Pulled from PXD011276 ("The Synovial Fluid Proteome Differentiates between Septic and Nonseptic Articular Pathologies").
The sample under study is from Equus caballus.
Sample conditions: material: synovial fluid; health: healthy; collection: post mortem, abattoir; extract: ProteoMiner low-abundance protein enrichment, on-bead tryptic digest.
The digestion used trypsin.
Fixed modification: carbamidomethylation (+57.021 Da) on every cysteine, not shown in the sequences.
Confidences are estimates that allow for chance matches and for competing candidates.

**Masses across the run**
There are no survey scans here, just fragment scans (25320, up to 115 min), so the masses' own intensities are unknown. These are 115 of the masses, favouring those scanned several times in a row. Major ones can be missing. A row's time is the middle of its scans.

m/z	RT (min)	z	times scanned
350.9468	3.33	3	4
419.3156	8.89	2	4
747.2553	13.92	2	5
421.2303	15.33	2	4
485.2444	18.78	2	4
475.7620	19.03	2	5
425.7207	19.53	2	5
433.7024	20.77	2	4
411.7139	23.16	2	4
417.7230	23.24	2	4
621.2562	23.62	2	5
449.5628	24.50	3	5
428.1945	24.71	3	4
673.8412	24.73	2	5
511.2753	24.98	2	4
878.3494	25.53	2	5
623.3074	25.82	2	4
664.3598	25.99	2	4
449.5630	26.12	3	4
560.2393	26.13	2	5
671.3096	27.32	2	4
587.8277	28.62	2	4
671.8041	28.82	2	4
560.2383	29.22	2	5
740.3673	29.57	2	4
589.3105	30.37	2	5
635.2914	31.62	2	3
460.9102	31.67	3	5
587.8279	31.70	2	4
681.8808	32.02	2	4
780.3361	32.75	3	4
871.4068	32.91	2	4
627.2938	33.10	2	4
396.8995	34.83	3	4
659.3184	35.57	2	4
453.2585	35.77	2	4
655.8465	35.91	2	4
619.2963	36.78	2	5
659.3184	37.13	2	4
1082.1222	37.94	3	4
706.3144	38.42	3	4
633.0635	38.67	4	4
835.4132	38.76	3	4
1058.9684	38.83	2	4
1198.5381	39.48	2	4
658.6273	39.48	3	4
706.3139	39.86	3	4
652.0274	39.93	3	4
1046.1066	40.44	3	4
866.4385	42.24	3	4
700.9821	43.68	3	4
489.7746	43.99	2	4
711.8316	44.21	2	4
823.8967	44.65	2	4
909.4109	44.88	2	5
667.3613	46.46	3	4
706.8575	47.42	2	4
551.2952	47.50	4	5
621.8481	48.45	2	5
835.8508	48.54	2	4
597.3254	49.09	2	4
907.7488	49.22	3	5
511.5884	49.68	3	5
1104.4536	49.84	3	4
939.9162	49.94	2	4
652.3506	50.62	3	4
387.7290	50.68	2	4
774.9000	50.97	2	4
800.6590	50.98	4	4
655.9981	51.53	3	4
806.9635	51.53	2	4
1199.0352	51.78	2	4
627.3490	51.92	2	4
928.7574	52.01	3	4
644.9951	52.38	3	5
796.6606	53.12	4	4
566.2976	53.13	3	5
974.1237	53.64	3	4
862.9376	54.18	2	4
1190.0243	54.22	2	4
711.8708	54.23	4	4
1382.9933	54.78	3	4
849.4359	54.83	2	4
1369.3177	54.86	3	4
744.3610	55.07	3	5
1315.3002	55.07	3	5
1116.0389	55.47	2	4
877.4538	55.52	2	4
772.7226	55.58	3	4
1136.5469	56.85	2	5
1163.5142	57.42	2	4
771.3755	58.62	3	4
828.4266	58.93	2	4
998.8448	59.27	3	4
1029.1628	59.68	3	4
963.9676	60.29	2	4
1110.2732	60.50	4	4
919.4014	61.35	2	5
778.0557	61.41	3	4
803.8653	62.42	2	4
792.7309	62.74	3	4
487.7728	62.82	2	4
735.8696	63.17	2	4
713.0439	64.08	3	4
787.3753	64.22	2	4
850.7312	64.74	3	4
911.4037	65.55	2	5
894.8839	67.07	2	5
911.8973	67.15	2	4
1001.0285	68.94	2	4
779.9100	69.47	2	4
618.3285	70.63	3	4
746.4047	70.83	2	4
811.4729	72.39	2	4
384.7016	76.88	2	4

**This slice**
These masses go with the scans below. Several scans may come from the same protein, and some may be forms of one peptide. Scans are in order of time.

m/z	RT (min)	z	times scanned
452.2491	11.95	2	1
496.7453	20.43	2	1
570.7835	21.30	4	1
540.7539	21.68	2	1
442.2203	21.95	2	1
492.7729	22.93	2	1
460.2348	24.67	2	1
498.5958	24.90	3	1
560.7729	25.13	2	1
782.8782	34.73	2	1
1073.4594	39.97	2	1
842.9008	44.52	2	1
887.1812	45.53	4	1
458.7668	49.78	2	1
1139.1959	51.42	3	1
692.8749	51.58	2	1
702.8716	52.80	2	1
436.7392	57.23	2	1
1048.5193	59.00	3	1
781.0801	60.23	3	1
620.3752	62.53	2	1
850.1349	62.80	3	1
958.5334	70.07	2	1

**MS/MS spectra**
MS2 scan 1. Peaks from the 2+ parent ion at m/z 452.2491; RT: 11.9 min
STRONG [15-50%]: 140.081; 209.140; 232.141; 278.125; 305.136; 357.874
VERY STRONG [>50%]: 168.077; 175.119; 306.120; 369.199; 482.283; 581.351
Candidates:
#1 QGHVLHGR [0.99]
Source protein: Acid ceramidase (LOC111770943, A0A3Q2HHA1)
Fragment matches: y1+ 175.119, y2+ 232.141, y3+ 369.199, y4+ 482.283, y5+ 581.351, b2-H2O+ 168.077, b3-H2O+ 305.136, b3-NH3+ 306.120

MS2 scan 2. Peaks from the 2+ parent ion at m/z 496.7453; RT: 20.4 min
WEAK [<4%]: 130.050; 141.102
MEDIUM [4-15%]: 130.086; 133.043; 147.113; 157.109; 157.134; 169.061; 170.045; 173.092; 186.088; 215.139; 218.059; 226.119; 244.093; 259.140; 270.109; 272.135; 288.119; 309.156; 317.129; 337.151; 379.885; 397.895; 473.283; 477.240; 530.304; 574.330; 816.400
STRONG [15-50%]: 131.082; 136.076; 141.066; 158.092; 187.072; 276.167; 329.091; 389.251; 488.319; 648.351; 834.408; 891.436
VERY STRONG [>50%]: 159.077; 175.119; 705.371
Candidates:
#1 TGEGCVITR [0.99]
Source protein: Acid ceramidase (LOC111770943, A0A3Q2HHA1)
Fragment matches: y1+ 175.119, y2+ 276.167, y3+ 389.251, y4+ 488.319, y5+ 648.351, y6+ 705.371, y7+ 834.408, y8+ 891.436, b2+ 159.077, b3+ 288.119, y1-H2O+ 157.109, y1-NH3+ 158.092, y2-NH3+ 259.140, y7-H2O+ 816.400, b2-H2O+ 141.066, b3-H2O+ 270.109, a2+ 131.082, internal GE-H2O 169.061, internal GE 187.072, internal IT 215.139, internal GC 218.059, internal GEG 244.093, internal GCV 317.129, imm(C(cam)) 133.043

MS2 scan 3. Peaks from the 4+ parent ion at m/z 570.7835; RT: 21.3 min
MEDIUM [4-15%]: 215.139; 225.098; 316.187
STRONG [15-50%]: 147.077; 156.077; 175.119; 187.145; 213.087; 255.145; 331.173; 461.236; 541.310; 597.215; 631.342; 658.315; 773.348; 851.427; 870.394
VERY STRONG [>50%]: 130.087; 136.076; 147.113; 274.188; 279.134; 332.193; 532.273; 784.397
Candidates:
#1 SSRPIQDSHGNLHGYVAEGGAK [0.90]
Source protein: Aldehyde dehydrogenase family 16 member A1 (ALDH16A1, A0A9L0TI87)
Fragment matches: y1+ 147.113, y4+ 332.193, y5+ 461.236, y6+ 532.273, y7+ 631.342, y9+ 851.427, b3+ 331.173, b5+ 541.310, b7+ 784.397, y1-NH3+ 130.087, a2+ 147.077, internal SH 225.098, imm(Y) 136.076

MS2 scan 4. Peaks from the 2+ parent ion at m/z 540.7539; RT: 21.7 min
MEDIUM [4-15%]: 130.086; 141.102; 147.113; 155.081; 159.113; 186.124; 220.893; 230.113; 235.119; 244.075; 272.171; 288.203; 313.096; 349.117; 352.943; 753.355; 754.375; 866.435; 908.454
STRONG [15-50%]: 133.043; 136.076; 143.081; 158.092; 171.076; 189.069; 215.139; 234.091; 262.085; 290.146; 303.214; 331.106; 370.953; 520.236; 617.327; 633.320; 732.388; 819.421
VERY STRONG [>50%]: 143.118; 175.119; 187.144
Candidates:
#1 CTSVITEDR [0.99]
Source protein: Acid ceramidase (LOC111770943, A0A3Q2HHA1)
Fragment matches: y1+ 175.119, y2+ 290.146, y4+ 520.236, y5+ 633.320, y6+ 732.388, y7+ 819.421, b2+ 262.085, b3+ 349.117, y1-NH3+ 158.092, b2-H2O+ 244.075, b3-H2O+ 331.106, a1+ 133.043, a2+ 234.091, internal IT-CO 187.144, internal IT 215.139

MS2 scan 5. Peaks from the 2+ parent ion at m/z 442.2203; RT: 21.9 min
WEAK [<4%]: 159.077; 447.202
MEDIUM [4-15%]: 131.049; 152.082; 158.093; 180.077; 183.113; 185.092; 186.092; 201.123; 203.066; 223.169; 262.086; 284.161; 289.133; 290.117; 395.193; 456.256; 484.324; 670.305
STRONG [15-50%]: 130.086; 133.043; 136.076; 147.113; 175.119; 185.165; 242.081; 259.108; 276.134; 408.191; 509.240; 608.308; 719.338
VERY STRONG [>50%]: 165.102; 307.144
Candidates:
#1 FQVTTCK [0.99]
Source protein: Angiogenin (ANG, Q5VI84)
Fragment matches: y1+ 147.113, y2+ 307.144, y3+ 408.191, y4+ 509.240, y5+ 608.308, b2+ 276.134, y1-NH3+ 130.086, y2-H2O+ 289.133, y2-NH3+ 290.117, y6-NH3+ 719.338, b2-NH3+ 259.108, internal VT-H2O 183.113, internal VT 201.123, internal TC 262.086, imm(C(cam)) 133.043

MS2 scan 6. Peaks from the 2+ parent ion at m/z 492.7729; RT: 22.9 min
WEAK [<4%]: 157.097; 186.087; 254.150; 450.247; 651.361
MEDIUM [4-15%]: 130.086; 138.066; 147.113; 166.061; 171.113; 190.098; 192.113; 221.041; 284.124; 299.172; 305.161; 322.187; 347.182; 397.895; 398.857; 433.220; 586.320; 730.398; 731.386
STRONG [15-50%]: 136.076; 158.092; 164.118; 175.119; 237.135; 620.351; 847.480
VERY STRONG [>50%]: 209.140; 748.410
Candidates:
#1 HVQGIQFR [0.99]
Source protein: Glycogen debranching enzyme (AGL, A8BQB4)
Fragment matches: y1+ 175.119, y2+ 322.187, y3+ 450.247, y5+ 620.351, y6+ 748.410, y7+ 847.480, b2+ 237.135, y1-NH3+ 158.092, y2-NH3+ 305.161, y3-NH3+ 433.220, y6-NH3+ 731.386, b3-H2O+ 347.182, a2+ 209.140, internal GI 171.113, internal QG 186.087, internal QGI 299.172

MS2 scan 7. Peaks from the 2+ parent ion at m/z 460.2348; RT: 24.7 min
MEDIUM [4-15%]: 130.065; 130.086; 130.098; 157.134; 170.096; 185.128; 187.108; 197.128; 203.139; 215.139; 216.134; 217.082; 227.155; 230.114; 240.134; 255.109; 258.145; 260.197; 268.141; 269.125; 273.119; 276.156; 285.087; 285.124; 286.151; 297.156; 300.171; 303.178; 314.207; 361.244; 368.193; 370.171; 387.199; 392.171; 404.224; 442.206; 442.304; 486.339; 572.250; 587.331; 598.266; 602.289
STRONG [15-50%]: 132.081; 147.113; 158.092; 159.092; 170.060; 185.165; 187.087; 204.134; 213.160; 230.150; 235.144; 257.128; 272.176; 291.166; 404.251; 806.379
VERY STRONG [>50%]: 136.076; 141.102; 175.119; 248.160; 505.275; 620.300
Candidates:
#1 IWDTTQR [0.99]
Source protein: WD repeat-containing protein 1 (WDR1, F6Z8W0)
Fragment matches: y1+ 175.119, y2+ 303.178, y3+ 404.224, y4+ 505.275, y5+ 620.300, y6+ 806.379, b2+ 300.171, y1-NH3+ 158.092, y2-NH3+ 286.151, y5-H2O+ 602.289, a2+ 272.176, a3+ 387.199, imm(W) 159.092

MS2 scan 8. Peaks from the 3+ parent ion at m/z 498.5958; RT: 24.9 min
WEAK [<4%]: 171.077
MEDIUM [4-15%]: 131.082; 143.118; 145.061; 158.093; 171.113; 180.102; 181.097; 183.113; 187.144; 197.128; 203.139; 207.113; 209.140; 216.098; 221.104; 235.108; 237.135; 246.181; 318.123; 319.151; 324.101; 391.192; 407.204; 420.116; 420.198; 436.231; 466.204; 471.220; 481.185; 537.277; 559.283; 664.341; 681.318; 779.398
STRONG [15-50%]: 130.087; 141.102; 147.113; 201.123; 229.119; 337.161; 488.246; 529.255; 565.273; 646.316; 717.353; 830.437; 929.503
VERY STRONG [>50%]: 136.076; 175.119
Candidates:
#1 VEAQHVLASAPTDR [0.99]
Source protein: Pyrroline-5-carboxylate reductase (PYCR3, F6UGK7)
Fragment matches: y1+ 175.119, y3+ 391.192, y4+ 488.246, y5+ 559.283, y6+ 646.316, y7+ 717.353, y8+ 830.437, y9+ 929.503, b2+ 229.119, b5+ 565.273, b6+ 664.341, y1-NH3+ 158.093, y4-NH3+ 471.220, a2+ 201.123, a5+ 537.277, internal HV-CO 209.140, internal HV 237.135, internal AQH 337.161, internal AQHV 436.231, internal EAQH 466.204

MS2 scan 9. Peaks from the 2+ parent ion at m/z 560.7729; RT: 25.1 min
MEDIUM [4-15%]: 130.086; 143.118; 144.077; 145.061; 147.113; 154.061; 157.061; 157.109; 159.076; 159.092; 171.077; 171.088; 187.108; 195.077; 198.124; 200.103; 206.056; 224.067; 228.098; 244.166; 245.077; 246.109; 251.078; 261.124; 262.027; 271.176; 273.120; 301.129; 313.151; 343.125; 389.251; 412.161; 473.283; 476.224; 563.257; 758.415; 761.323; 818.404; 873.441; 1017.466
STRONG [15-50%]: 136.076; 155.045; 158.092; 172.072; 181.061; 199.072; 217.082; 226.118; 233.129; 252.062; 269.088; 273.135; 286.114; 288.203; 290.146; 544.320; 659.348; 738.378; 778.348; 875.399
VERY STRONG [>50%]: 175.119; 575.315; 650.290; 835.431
Candidates:
#1 NGNPYGETLR [0.99]
Source protein: Angiogenin (ANG, Q5VI84)
Fragment matches: y1+ 175.119, y2+ 288.203, y3+ 389.251, y5+ 575.315, y6+ 738.378, y7+ 835.431, b2+ 172.072, b3+ 286.114, y1-H2O+ 157.109, y1-NH3+ 158.092, y2-NH3+ 271.176, y7-NH3+ 818.404, b2-H2O+ 154.061, b2-NH3+ 155.045, b3-NH3+ 269.088, a2+ 144.077, internal PY-CO 233.129, internal PY 261.124, imm(Y) 136.076

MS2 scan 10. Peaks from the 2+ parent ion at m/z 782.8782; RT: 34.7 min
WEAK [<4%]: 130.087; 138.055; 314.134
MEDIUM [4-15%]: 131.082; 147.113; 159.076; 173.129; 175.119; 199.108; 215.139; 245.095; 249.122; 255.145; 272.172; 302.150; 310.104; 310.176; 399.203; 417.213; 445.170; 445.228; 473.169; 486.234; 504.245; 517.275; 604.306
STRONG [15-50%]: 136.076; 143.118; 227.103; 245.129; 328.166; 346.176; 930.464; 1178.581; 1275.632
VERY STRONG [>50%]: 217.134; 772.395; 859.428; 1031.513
Candidates:
#1 SAMPFTASPASSSAPR [0.99]
Source protein: PDZ and LIM domain 1 (PDLIM1, A0A9L0S3Z5)
Fragment matches: y1+ 175.119, y2+ 272.172, y5+ 517.275, y6+ 604.306, y8+ 772.395, y9+ 859.428, y10+ 930.464, y11+ 1031.513, y12+ 1178.581, y13+ 1275.632, b2+ 159.076, y2-NH3+ 255.145, a2+ 131.082, internal PF-CO 217.134, internal PF 245.129, internal FT 249.122, internal PFT-H2O 328.166, internal PFT 346.176, internal PFTA 417.213, internal PFTAS 504.245

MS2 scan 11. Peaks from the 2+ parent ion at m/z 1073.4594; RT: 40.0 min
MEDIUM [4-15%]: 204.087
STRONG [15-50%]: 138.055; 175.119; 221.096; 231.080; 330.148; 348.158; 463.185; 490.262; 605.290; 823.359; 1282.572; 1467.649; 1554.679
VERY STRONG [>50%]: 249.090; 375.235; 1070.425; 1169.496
Candidates:
#1 M(ox)TVDESGQLVSCSMDDTVR [0.99]
Source protein: WD repeat-containing protein 1 (WDR1, F6Z8W0)
Fragment matches: y1+ 175.119, y3+ 375.235, y4+ 490.262, y5+ 605.290, y7+ 823.359, y9+ 1070.425, y10+ 1169.496, y11+ 1282.572, y13+ 1467.649, y14+ 1554.679, b2+ 249.090, b3+ 348.158, b4+ 463.185, b2-H2O+ 231.080, b3-H2O+ 330.148, a2+ 221.096

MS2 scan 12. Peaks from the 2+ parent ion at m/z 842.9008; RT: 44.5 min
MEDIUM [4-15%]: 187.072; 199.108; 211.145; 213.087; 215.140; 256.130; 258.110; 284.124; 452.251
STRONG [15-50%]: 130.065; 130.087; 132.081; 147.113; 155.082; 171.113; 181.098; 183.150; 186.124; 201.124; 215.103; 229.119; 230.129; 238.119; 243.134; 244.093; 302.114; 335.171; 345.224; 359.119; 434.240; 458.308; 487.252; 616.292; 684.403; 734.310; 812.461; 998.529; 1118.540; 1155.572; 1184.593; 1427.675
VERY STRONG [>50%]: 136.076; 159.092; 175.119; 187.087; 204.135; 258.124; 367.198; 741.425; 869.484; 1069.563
Candidates:
#1 AWDQDAEGAGPELGLR [0.99]
Source protein: Aldehyde dehydrogenase family 16 member A1 (ALDH16A1, A0A9L0TI87)
Fragment matches: y1+ 175.119, y3+ 345.224, y4+ 458.308, y6+ 684.403, y7+ 741.425, y8+ 812.461, y9+ 869.484, y10+ 998.529, y11+ 1069.563, y12+ 1184.593, y14+ 1427.675, b2+ 258.124, a2+ 230.129, internal GP 155.082, internal LG 171.113, internal DA 187.072, internal EL-CO 215.140, internal EL 243.134, internal DQ 244.093, internal AEG 258.110, internal GPE 284.124, internal WD 302.114, internal DQD 359.119, imm(W) 159.092

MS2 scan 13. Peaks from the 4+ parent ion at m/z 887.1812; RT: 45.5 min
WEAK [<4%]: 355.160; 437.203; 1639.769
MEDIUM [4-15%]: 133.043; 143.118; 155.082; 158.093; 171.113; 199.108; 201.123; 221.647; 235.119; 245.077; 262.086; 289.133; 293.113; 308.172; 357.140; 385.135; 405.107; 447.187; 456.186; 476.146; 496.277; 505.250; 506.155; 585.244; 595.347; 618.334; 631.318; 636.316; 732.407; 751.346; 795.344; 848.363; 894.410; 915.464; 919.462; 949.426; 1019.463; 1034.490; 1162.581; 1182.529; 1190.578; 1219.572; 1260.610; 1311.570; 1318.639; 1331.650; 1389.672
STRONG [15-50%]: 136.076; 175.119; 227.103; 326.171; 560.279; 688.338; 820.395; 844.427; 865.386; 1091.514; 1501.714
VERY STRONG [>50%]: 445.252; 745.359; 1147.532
Candidates:
#1 KCFSIDNPGYEPEVVAVHPSGDMVAVGGADGNVR picked at isotope +2 [0.90]
Source protein: WD repeat-containing protein 1 (WDR1, F6Z8W0)
Fragment matches: y1+ 175.119, y4+ 445.252, y5+ 560.279, y6+ 631.318, y7+ 688.338, y8+ 745.359, y9+ 844.427, y10+ 915.464, y13+ 1260.610, y16+ 1501.714, b2+ 289.133, b5+ 636.316, b6+ 751.346, b7+ 865.386, b9+ 1019.463, b10+ 1182.529, b11+ 1311.570, y1-NH3+ 158.093, b7-NH3+ 848.363, internal VA-CO 143.118, internal PG 155.082, internal VA 171.113, internal EP-CO 199.108, internal SI 201.123, internal EP 227.103, internal HP 235.119, internal YE 293.113, internal AVH 308.172, internal PEV 326.171, internal PSGD 357.140, internal PGYE 447.187, internal PEVVA 496.277, internal PEVVAV 595.347, imm(C(cam)) 133.043, imm(Y) 136.076

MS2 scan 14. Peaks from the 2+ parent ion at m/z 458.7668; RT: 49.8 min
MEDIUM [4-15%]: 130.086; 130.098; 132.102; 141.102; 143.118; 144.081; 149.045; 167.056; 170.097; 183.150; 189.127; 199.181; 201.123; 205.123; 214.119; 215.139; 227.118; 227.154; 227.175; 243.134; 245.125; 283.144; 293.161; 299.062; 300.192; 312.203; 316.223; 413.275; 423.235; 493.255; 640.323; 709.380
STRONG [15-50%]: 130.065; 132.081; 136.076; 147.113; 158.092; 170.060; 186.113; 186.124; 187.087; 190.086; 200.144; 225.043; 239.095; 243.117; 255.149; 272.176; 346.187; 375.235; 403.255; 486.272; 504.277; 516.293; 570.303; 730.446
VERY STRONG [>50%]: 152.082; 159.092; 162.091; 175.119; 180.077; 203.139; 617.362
Candidates:
#1 WLLELSR [0.99]
Source protein: Glycogen debranching enzyme (AGL, A8BQB4)
Fragment matches: y1+ 175.119, y3+ 375.235, y4+ 504.277, y5+ 617.362, y6+ 730.446, y1-NH3+ 158.092, y2-NH3+ 245.125, y4-H2O+ 486.272, a2+ 272.176, imm(W) 159.092

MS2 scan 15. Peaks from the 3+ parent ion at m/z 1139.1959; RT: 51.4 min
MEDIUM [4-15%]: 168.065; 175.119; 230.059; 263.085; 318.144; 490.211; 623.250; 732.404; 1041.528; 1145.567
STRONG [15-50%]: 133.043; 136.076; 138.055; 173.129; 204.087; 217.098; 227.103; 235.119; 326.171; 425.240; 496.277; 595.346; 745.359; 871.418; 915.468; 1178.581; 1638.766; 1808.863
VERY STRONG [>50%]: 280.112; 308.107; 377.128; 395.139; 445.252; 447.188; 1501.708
Candidates:
#1 CFSIDNPGYEPEVVAVHPSGDMVAVGGADGNVR [0.90]
Source protein: WD repeat-containing protein 1 (WDR1, F6Z8W0)
Fragment matches: y1+ 175.119, y4+ 445.252, y8+ 745.359, y10+ 915.468, y12+ 1145.567, y16+ 1501.708, y17+ 1638.766, y19+ 1808.863, b2+ 308.107, b3+ 395.139, b5+ 623.250, b3-H2O+ 377.128, b4-H2O+ 490.211, a1+ 133.043, a2+ 280.112, internal EP 227.103, internal HP 235.119, internal PGY 318.144, internal PEV 326.171, internal PEVV 425.240, internal PGYE 447.188, internal PEVVA 496.277, internal PEVVAV 595.346, imm(Y) 136.076

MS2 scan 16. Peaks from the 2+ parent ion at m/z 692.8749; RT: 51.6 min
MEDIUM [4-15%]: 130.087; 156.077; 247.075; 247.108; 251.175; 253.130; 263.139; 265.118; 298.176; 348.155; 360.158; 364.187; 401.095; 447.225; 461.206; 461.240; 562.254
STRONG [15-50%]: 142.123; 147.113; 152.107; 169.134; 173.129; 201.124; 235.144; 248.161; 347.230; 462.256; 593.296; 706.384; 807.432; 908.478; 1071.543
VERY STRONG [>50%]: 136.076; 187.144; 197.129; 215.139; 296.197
Candidates:
#1 LTVYTTLMDVTK [0.99]
Source protein: Acid ceramidase (LOC111770943, A0A3Q2HHA1)
Fragment matches: y1+ 147.113, y2+ 248.161, y3+ 347.230, y4+ 462.256, y5+ 593.296, y6+ 706.384, y7+ 807.432, y8+ 908.478, y9+ 1071.543, b2+ 215.139, y1-NH3+ 130.087, b2-H2O+ 197.129, b3-H2O+ 296.197, a2+ 187.144, internal TV-CO 173.129, internal TV 201.124, internal VY-CO 235.144, internal MD 247.075, internal YT-H2O 247.108, internal VY 263.139, internal YT 265.118, internal LMD 360.158, internal TVY 364.187, internal TTLM 447.225, internal TLMD 461.206, imm(Y) 136.076

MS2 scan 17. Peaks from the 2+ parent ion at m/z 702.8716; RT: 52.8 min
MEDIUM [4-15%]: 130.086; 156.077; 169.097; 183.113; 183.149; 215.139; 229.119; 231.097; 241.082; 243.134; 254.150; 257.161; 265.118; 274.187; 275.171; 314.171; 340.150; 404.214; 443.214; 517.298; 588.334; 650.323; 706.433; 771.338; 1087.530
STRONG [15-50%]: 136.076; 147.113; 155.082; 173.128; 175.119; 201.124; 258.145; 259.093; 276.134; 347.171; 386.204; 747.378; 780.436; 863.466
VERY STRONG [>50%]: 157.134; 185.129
Candidates:
#1 ALEEVFQAIEQK [0.99]
Source protein: Inverted formin 2 (INF2, F6UX87)
Fragment matches: y1+ 147.113, y2+ 275.171, y3+ 404.214, y4+ 517.298, y5+ 588.334, y7+ 863.466, b2+ 185.129, b3+ 314.171, b4+ 443.214, y1-NH3+ 130.086, y2-H2O+ 257.161, y2-NH3+ 258.145, y3-H2O+ 386.204, a2+ 157.134, internal EV-CO 201.124, internal LE-CO 215.139, internal EV 229.119, internal EE-CO 231.097, internal EE-H2O 241.082, internal LE 243.134, internal EE 259.093, internal FQ 276.134, internal FQA 347.171

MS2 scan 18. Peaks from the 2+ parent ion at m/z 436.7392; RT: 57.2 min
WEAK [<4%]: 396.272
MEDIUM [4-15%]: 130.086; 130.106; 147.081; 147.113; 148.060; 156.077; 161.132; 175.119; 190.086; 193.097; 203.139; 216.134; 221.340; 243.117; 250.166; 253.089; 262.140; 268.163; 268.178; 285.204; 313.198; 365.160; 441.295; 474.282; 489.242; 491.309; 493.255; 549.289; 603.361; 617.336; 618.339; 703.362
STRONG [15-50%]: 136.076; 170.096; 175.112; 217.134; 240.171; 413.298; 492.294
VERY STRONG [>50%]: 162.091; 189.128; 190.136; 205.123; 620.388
Candidates: not identified

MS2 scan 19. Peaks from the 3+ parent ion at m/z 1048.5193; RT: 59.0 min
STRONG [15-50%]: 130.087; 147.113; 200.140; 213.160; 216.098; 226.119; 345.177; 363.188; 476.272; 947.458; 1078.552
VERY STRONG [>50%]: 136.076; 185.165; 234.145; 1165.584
Candidates:
#1 VITNQYNNPAGLYSSENISNFNNLLESK [0.90]
Source protein: PDZ and LIM domain 1 (PDLIM1, A0A9L0S3Z5)
Fragment matches: y1+ 147.113, y2+ 234.145, y3+ 363.188, y4+ 476.272, y9+ 1078.552, y10+ 1165.584, b2+ 213.160, b8+ 947.458, y1-NH3+ 130.087, y3-H2O+ 345.177, a2+ 185.165, internal TN 216.098, internal PAG 226.119, imm(Y) 136.076

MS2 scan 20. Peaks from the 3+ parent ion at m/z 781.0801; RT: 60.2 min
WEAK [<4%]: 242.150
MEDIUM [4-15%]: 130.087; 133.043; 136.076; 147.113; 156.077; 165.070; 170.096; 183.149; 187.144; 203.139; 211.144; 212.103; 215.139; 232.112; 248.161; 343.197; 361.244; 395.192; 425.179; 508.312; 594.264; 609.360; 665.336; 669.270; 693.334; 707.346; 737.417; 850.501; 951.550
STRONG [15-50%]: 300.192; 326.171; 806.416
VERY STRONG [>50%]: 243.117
Candidates:
#1 VGADNHVLPLDCVTLQTFLTK [0.99]
Source protein: Glycogen debranching enzyme (AGL, A8BQB4)
Fragment matches: y1+ 147.113, y2+ 248.161, y3+ 361.244, y4+ 508.312, y5+ 609.360, y6+ 737.417, y7+ 850.501, y8+ 951.550, b6+ 594.264, b7+ 693.334, b8+ 806.416, y1-NH3+ 130.087, a7+ 665.336, internal PLD 326.171, internal TLQ 343.197, imm(C(cam)) 133.043

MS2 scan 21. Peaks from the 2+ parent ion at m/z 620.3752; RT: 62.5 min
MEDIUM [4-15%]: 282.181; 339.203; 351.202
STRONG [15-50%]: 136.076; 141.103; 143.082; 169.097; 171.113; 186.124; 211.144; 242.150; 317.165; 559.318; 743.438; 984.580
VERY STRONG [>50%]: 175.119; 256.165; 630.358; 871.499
Candidates:
#1 AALLGALAAALER [0.99]
Source protein: Aldehyde dehydrogenase family 16 member A1 (ALDH16A1, A0A9L0TI87)
Fragment matches: y1+ 175.119, y5+ 559.318, y6+ 630.358, y7+ 743.438, y9+ 871.499, y10+ 984.580, b2+ 143.082, b3+ 256.165, internal LG 171.113, internal LGA 242.150

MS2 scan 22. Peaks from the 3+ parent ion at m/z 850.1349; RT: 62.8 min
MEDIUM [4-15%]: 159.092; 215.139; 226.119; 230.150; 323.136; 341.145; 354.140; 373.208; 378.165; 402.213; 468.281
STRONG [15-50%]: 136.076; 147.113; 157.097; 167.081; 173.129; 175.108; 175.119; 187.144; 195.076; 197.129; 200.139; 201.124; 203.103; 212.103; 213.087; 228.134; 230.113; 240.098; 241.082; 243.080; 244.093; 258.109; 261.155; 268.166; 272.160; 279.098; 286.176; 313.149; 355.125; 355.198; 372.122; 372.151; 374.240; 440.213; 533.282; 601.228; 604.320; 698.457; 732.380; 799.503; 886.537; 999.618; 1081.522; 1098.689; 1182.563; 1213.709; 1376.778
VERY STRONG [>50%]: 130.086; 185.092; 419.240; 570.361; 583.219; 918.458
Candidates:
#1 TTQENISLATIYDVLSTKPVLNK [0.99]
Source protein: Acid ceramidase (LOC111770943, A0A3Q2HHA1)
Fragment matches: y1+ 147.113, y2+ 261.155, y3+ 374.240, y5+ 570.361, y6+ 698.457, y7+ 799.503, y8+ 886.537, y9+ 999.618, y10+ 1098.689, y11+ 1213.709, y12+ 1376.778, b2+ 203.103, y1-NH3+ 130.086, b2-H2O+ 185.092, b3-H2O+ 313.149, a2+ 175.108, internal LAT-H2O 268.166, internal SLA 272.160, internal LAT 286.176, internal QEN-H2O 354.140, internal QEN 372.151, internal SLAT 373.208, internal YDV 378.165, imm(Y) 136.076
Further peaks fit a co-eluting peptide: QMEQTYWQANPFR (2+), giving y1+ 175.119, y3+ 419.240, y4+ 533.282, y5+ 604.320, y6+ 732.380, y7+ 918.458, y8+ 1081.522, y9+ 1182.563

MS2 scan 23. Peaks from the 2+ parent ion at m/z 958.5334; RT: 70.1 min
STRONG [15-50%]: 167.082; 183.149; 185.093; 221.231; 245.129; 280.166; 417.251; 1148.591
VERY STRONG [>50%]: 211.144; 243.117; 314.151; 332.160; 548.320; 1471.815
Candidates:
#1 FPSLPLLSPSLTDLPYR [0.90]
Source protein: Glycogen debranching enzyme (AGL, A8BQB4)
Fragment matches: y4+ 548.320, y10+ 1148.591, y13+ 1471.815, b2+ 245.129, b3+ 332.160, b3-H2O+ 314.151, internal PS-H2O 167.082, internal LP-CO 183.149, internal PS 185.093, internal LP 211.144

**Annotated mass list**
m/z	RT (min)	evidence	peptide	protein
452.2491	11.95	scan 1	QGHVLHGR	Acid ceramidase (A0A3Q2HHA1)
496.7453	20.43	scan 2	TGEGCVITR	Acid ceramidase (A0A3Q2HHA1)
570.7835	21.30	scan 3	SSRPIQDSHGNLHGYVAEGGAK	ALDH16A1
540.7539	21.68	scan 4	CTSVITEDR	Acid ceramidase (A0A3Q2HHA1)
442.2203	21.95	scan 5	FQVTTCK	ANG
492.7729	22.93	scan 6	HVQGIQFR	AGL
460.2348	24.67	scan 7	IWDTTQR	WDR1
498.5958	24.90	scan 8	VEAQHVLASAPTDR	PYCR3
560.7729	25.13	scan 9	NGNPYGETLR	ANG
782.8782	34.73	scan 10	SAMPFTASPASSSAPR	PDLIM1
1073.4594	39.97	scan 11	M(ox)TVDESGQLVSCSMDDTVR	WDR1
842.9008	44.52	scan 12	AWDQDAEGAGPELGLR	ALDH16A1
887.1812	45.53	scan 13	KCFSIDNPGYEPEVVAVHPSGDMVAVGGADGNVR picked at isotope +2	WDR1
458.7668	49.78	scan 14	WLLELSR	AGL
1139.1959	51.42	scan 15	CFSIDNPGYEPEVVAVHPSGDMVAVGGADGNVR	WDR1
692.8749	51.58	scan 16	LTVYTTLMDVTK	Acid ceramidase (A0A3Q2HHA1)
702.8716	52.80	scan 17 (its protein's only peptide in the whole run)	ALEEVFQAIEQK	INF2 (rests on one peptide)
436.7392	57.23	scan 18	unassigned	-
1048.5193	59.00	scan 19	VITNQYNNPAGLYSSENISNFNNLLESK	PDLIM1
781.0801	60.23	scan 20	VGADNHVLPLDCVTLQTFLTK	AGL
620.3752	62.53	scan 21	AALLGALAAALER	ALDH16A1
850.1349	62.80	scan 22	TTQENISLATIYDVLSTKPVLNK	Acid ceramidase (A0A3Q2HHA1)
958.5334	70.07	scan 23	FPSLPLLSPSLTDLPYR	AGL

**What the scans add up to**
- Scans 1, 2, 4, 16 and 22: 5 peptides of Acid ceramidase (LOC111770943, A0A3Q2HHA1). These scans cover residues 143-159, 288-296 and 344-378 of its 398 residues.
- Scans 3, 12 and 21: 3 peptides of Aldehyde dehydrogenase family 16 member A1 (ALDH16A1, A0A9L0TI87). These scans cover residues 567-588, 613-625 and 798-813 of its 826 residues.
- Scans 5 and 9: 2 peptides of Angiogenin (ANG, Q5VI84). These scans cover residues 85-94 and 100-106 of its 146 residues.
- Scans 6, 14, 20 and 23: 4 peptides of Glycogen debranching enzyme (AGL, A8BQB4). These scans cover residues 115-135, 1054-1070, 1212-1219 and 1297-1303 of its 1533 residues.
- Scans 7, 11, 13 and 15: 4 peptides of WD repeat-containing protein 1 (WDR1, F6Z8W0). These scans cover residues 84-90, 371-389 and 437-470 of its 606 residues.
- Scans 10 and 19: 2 peptides of PDZ and LIM domain 1 (PDLIM1, A0A9L0S3Z5). These scans cover residues 97-140 of its 303 residues.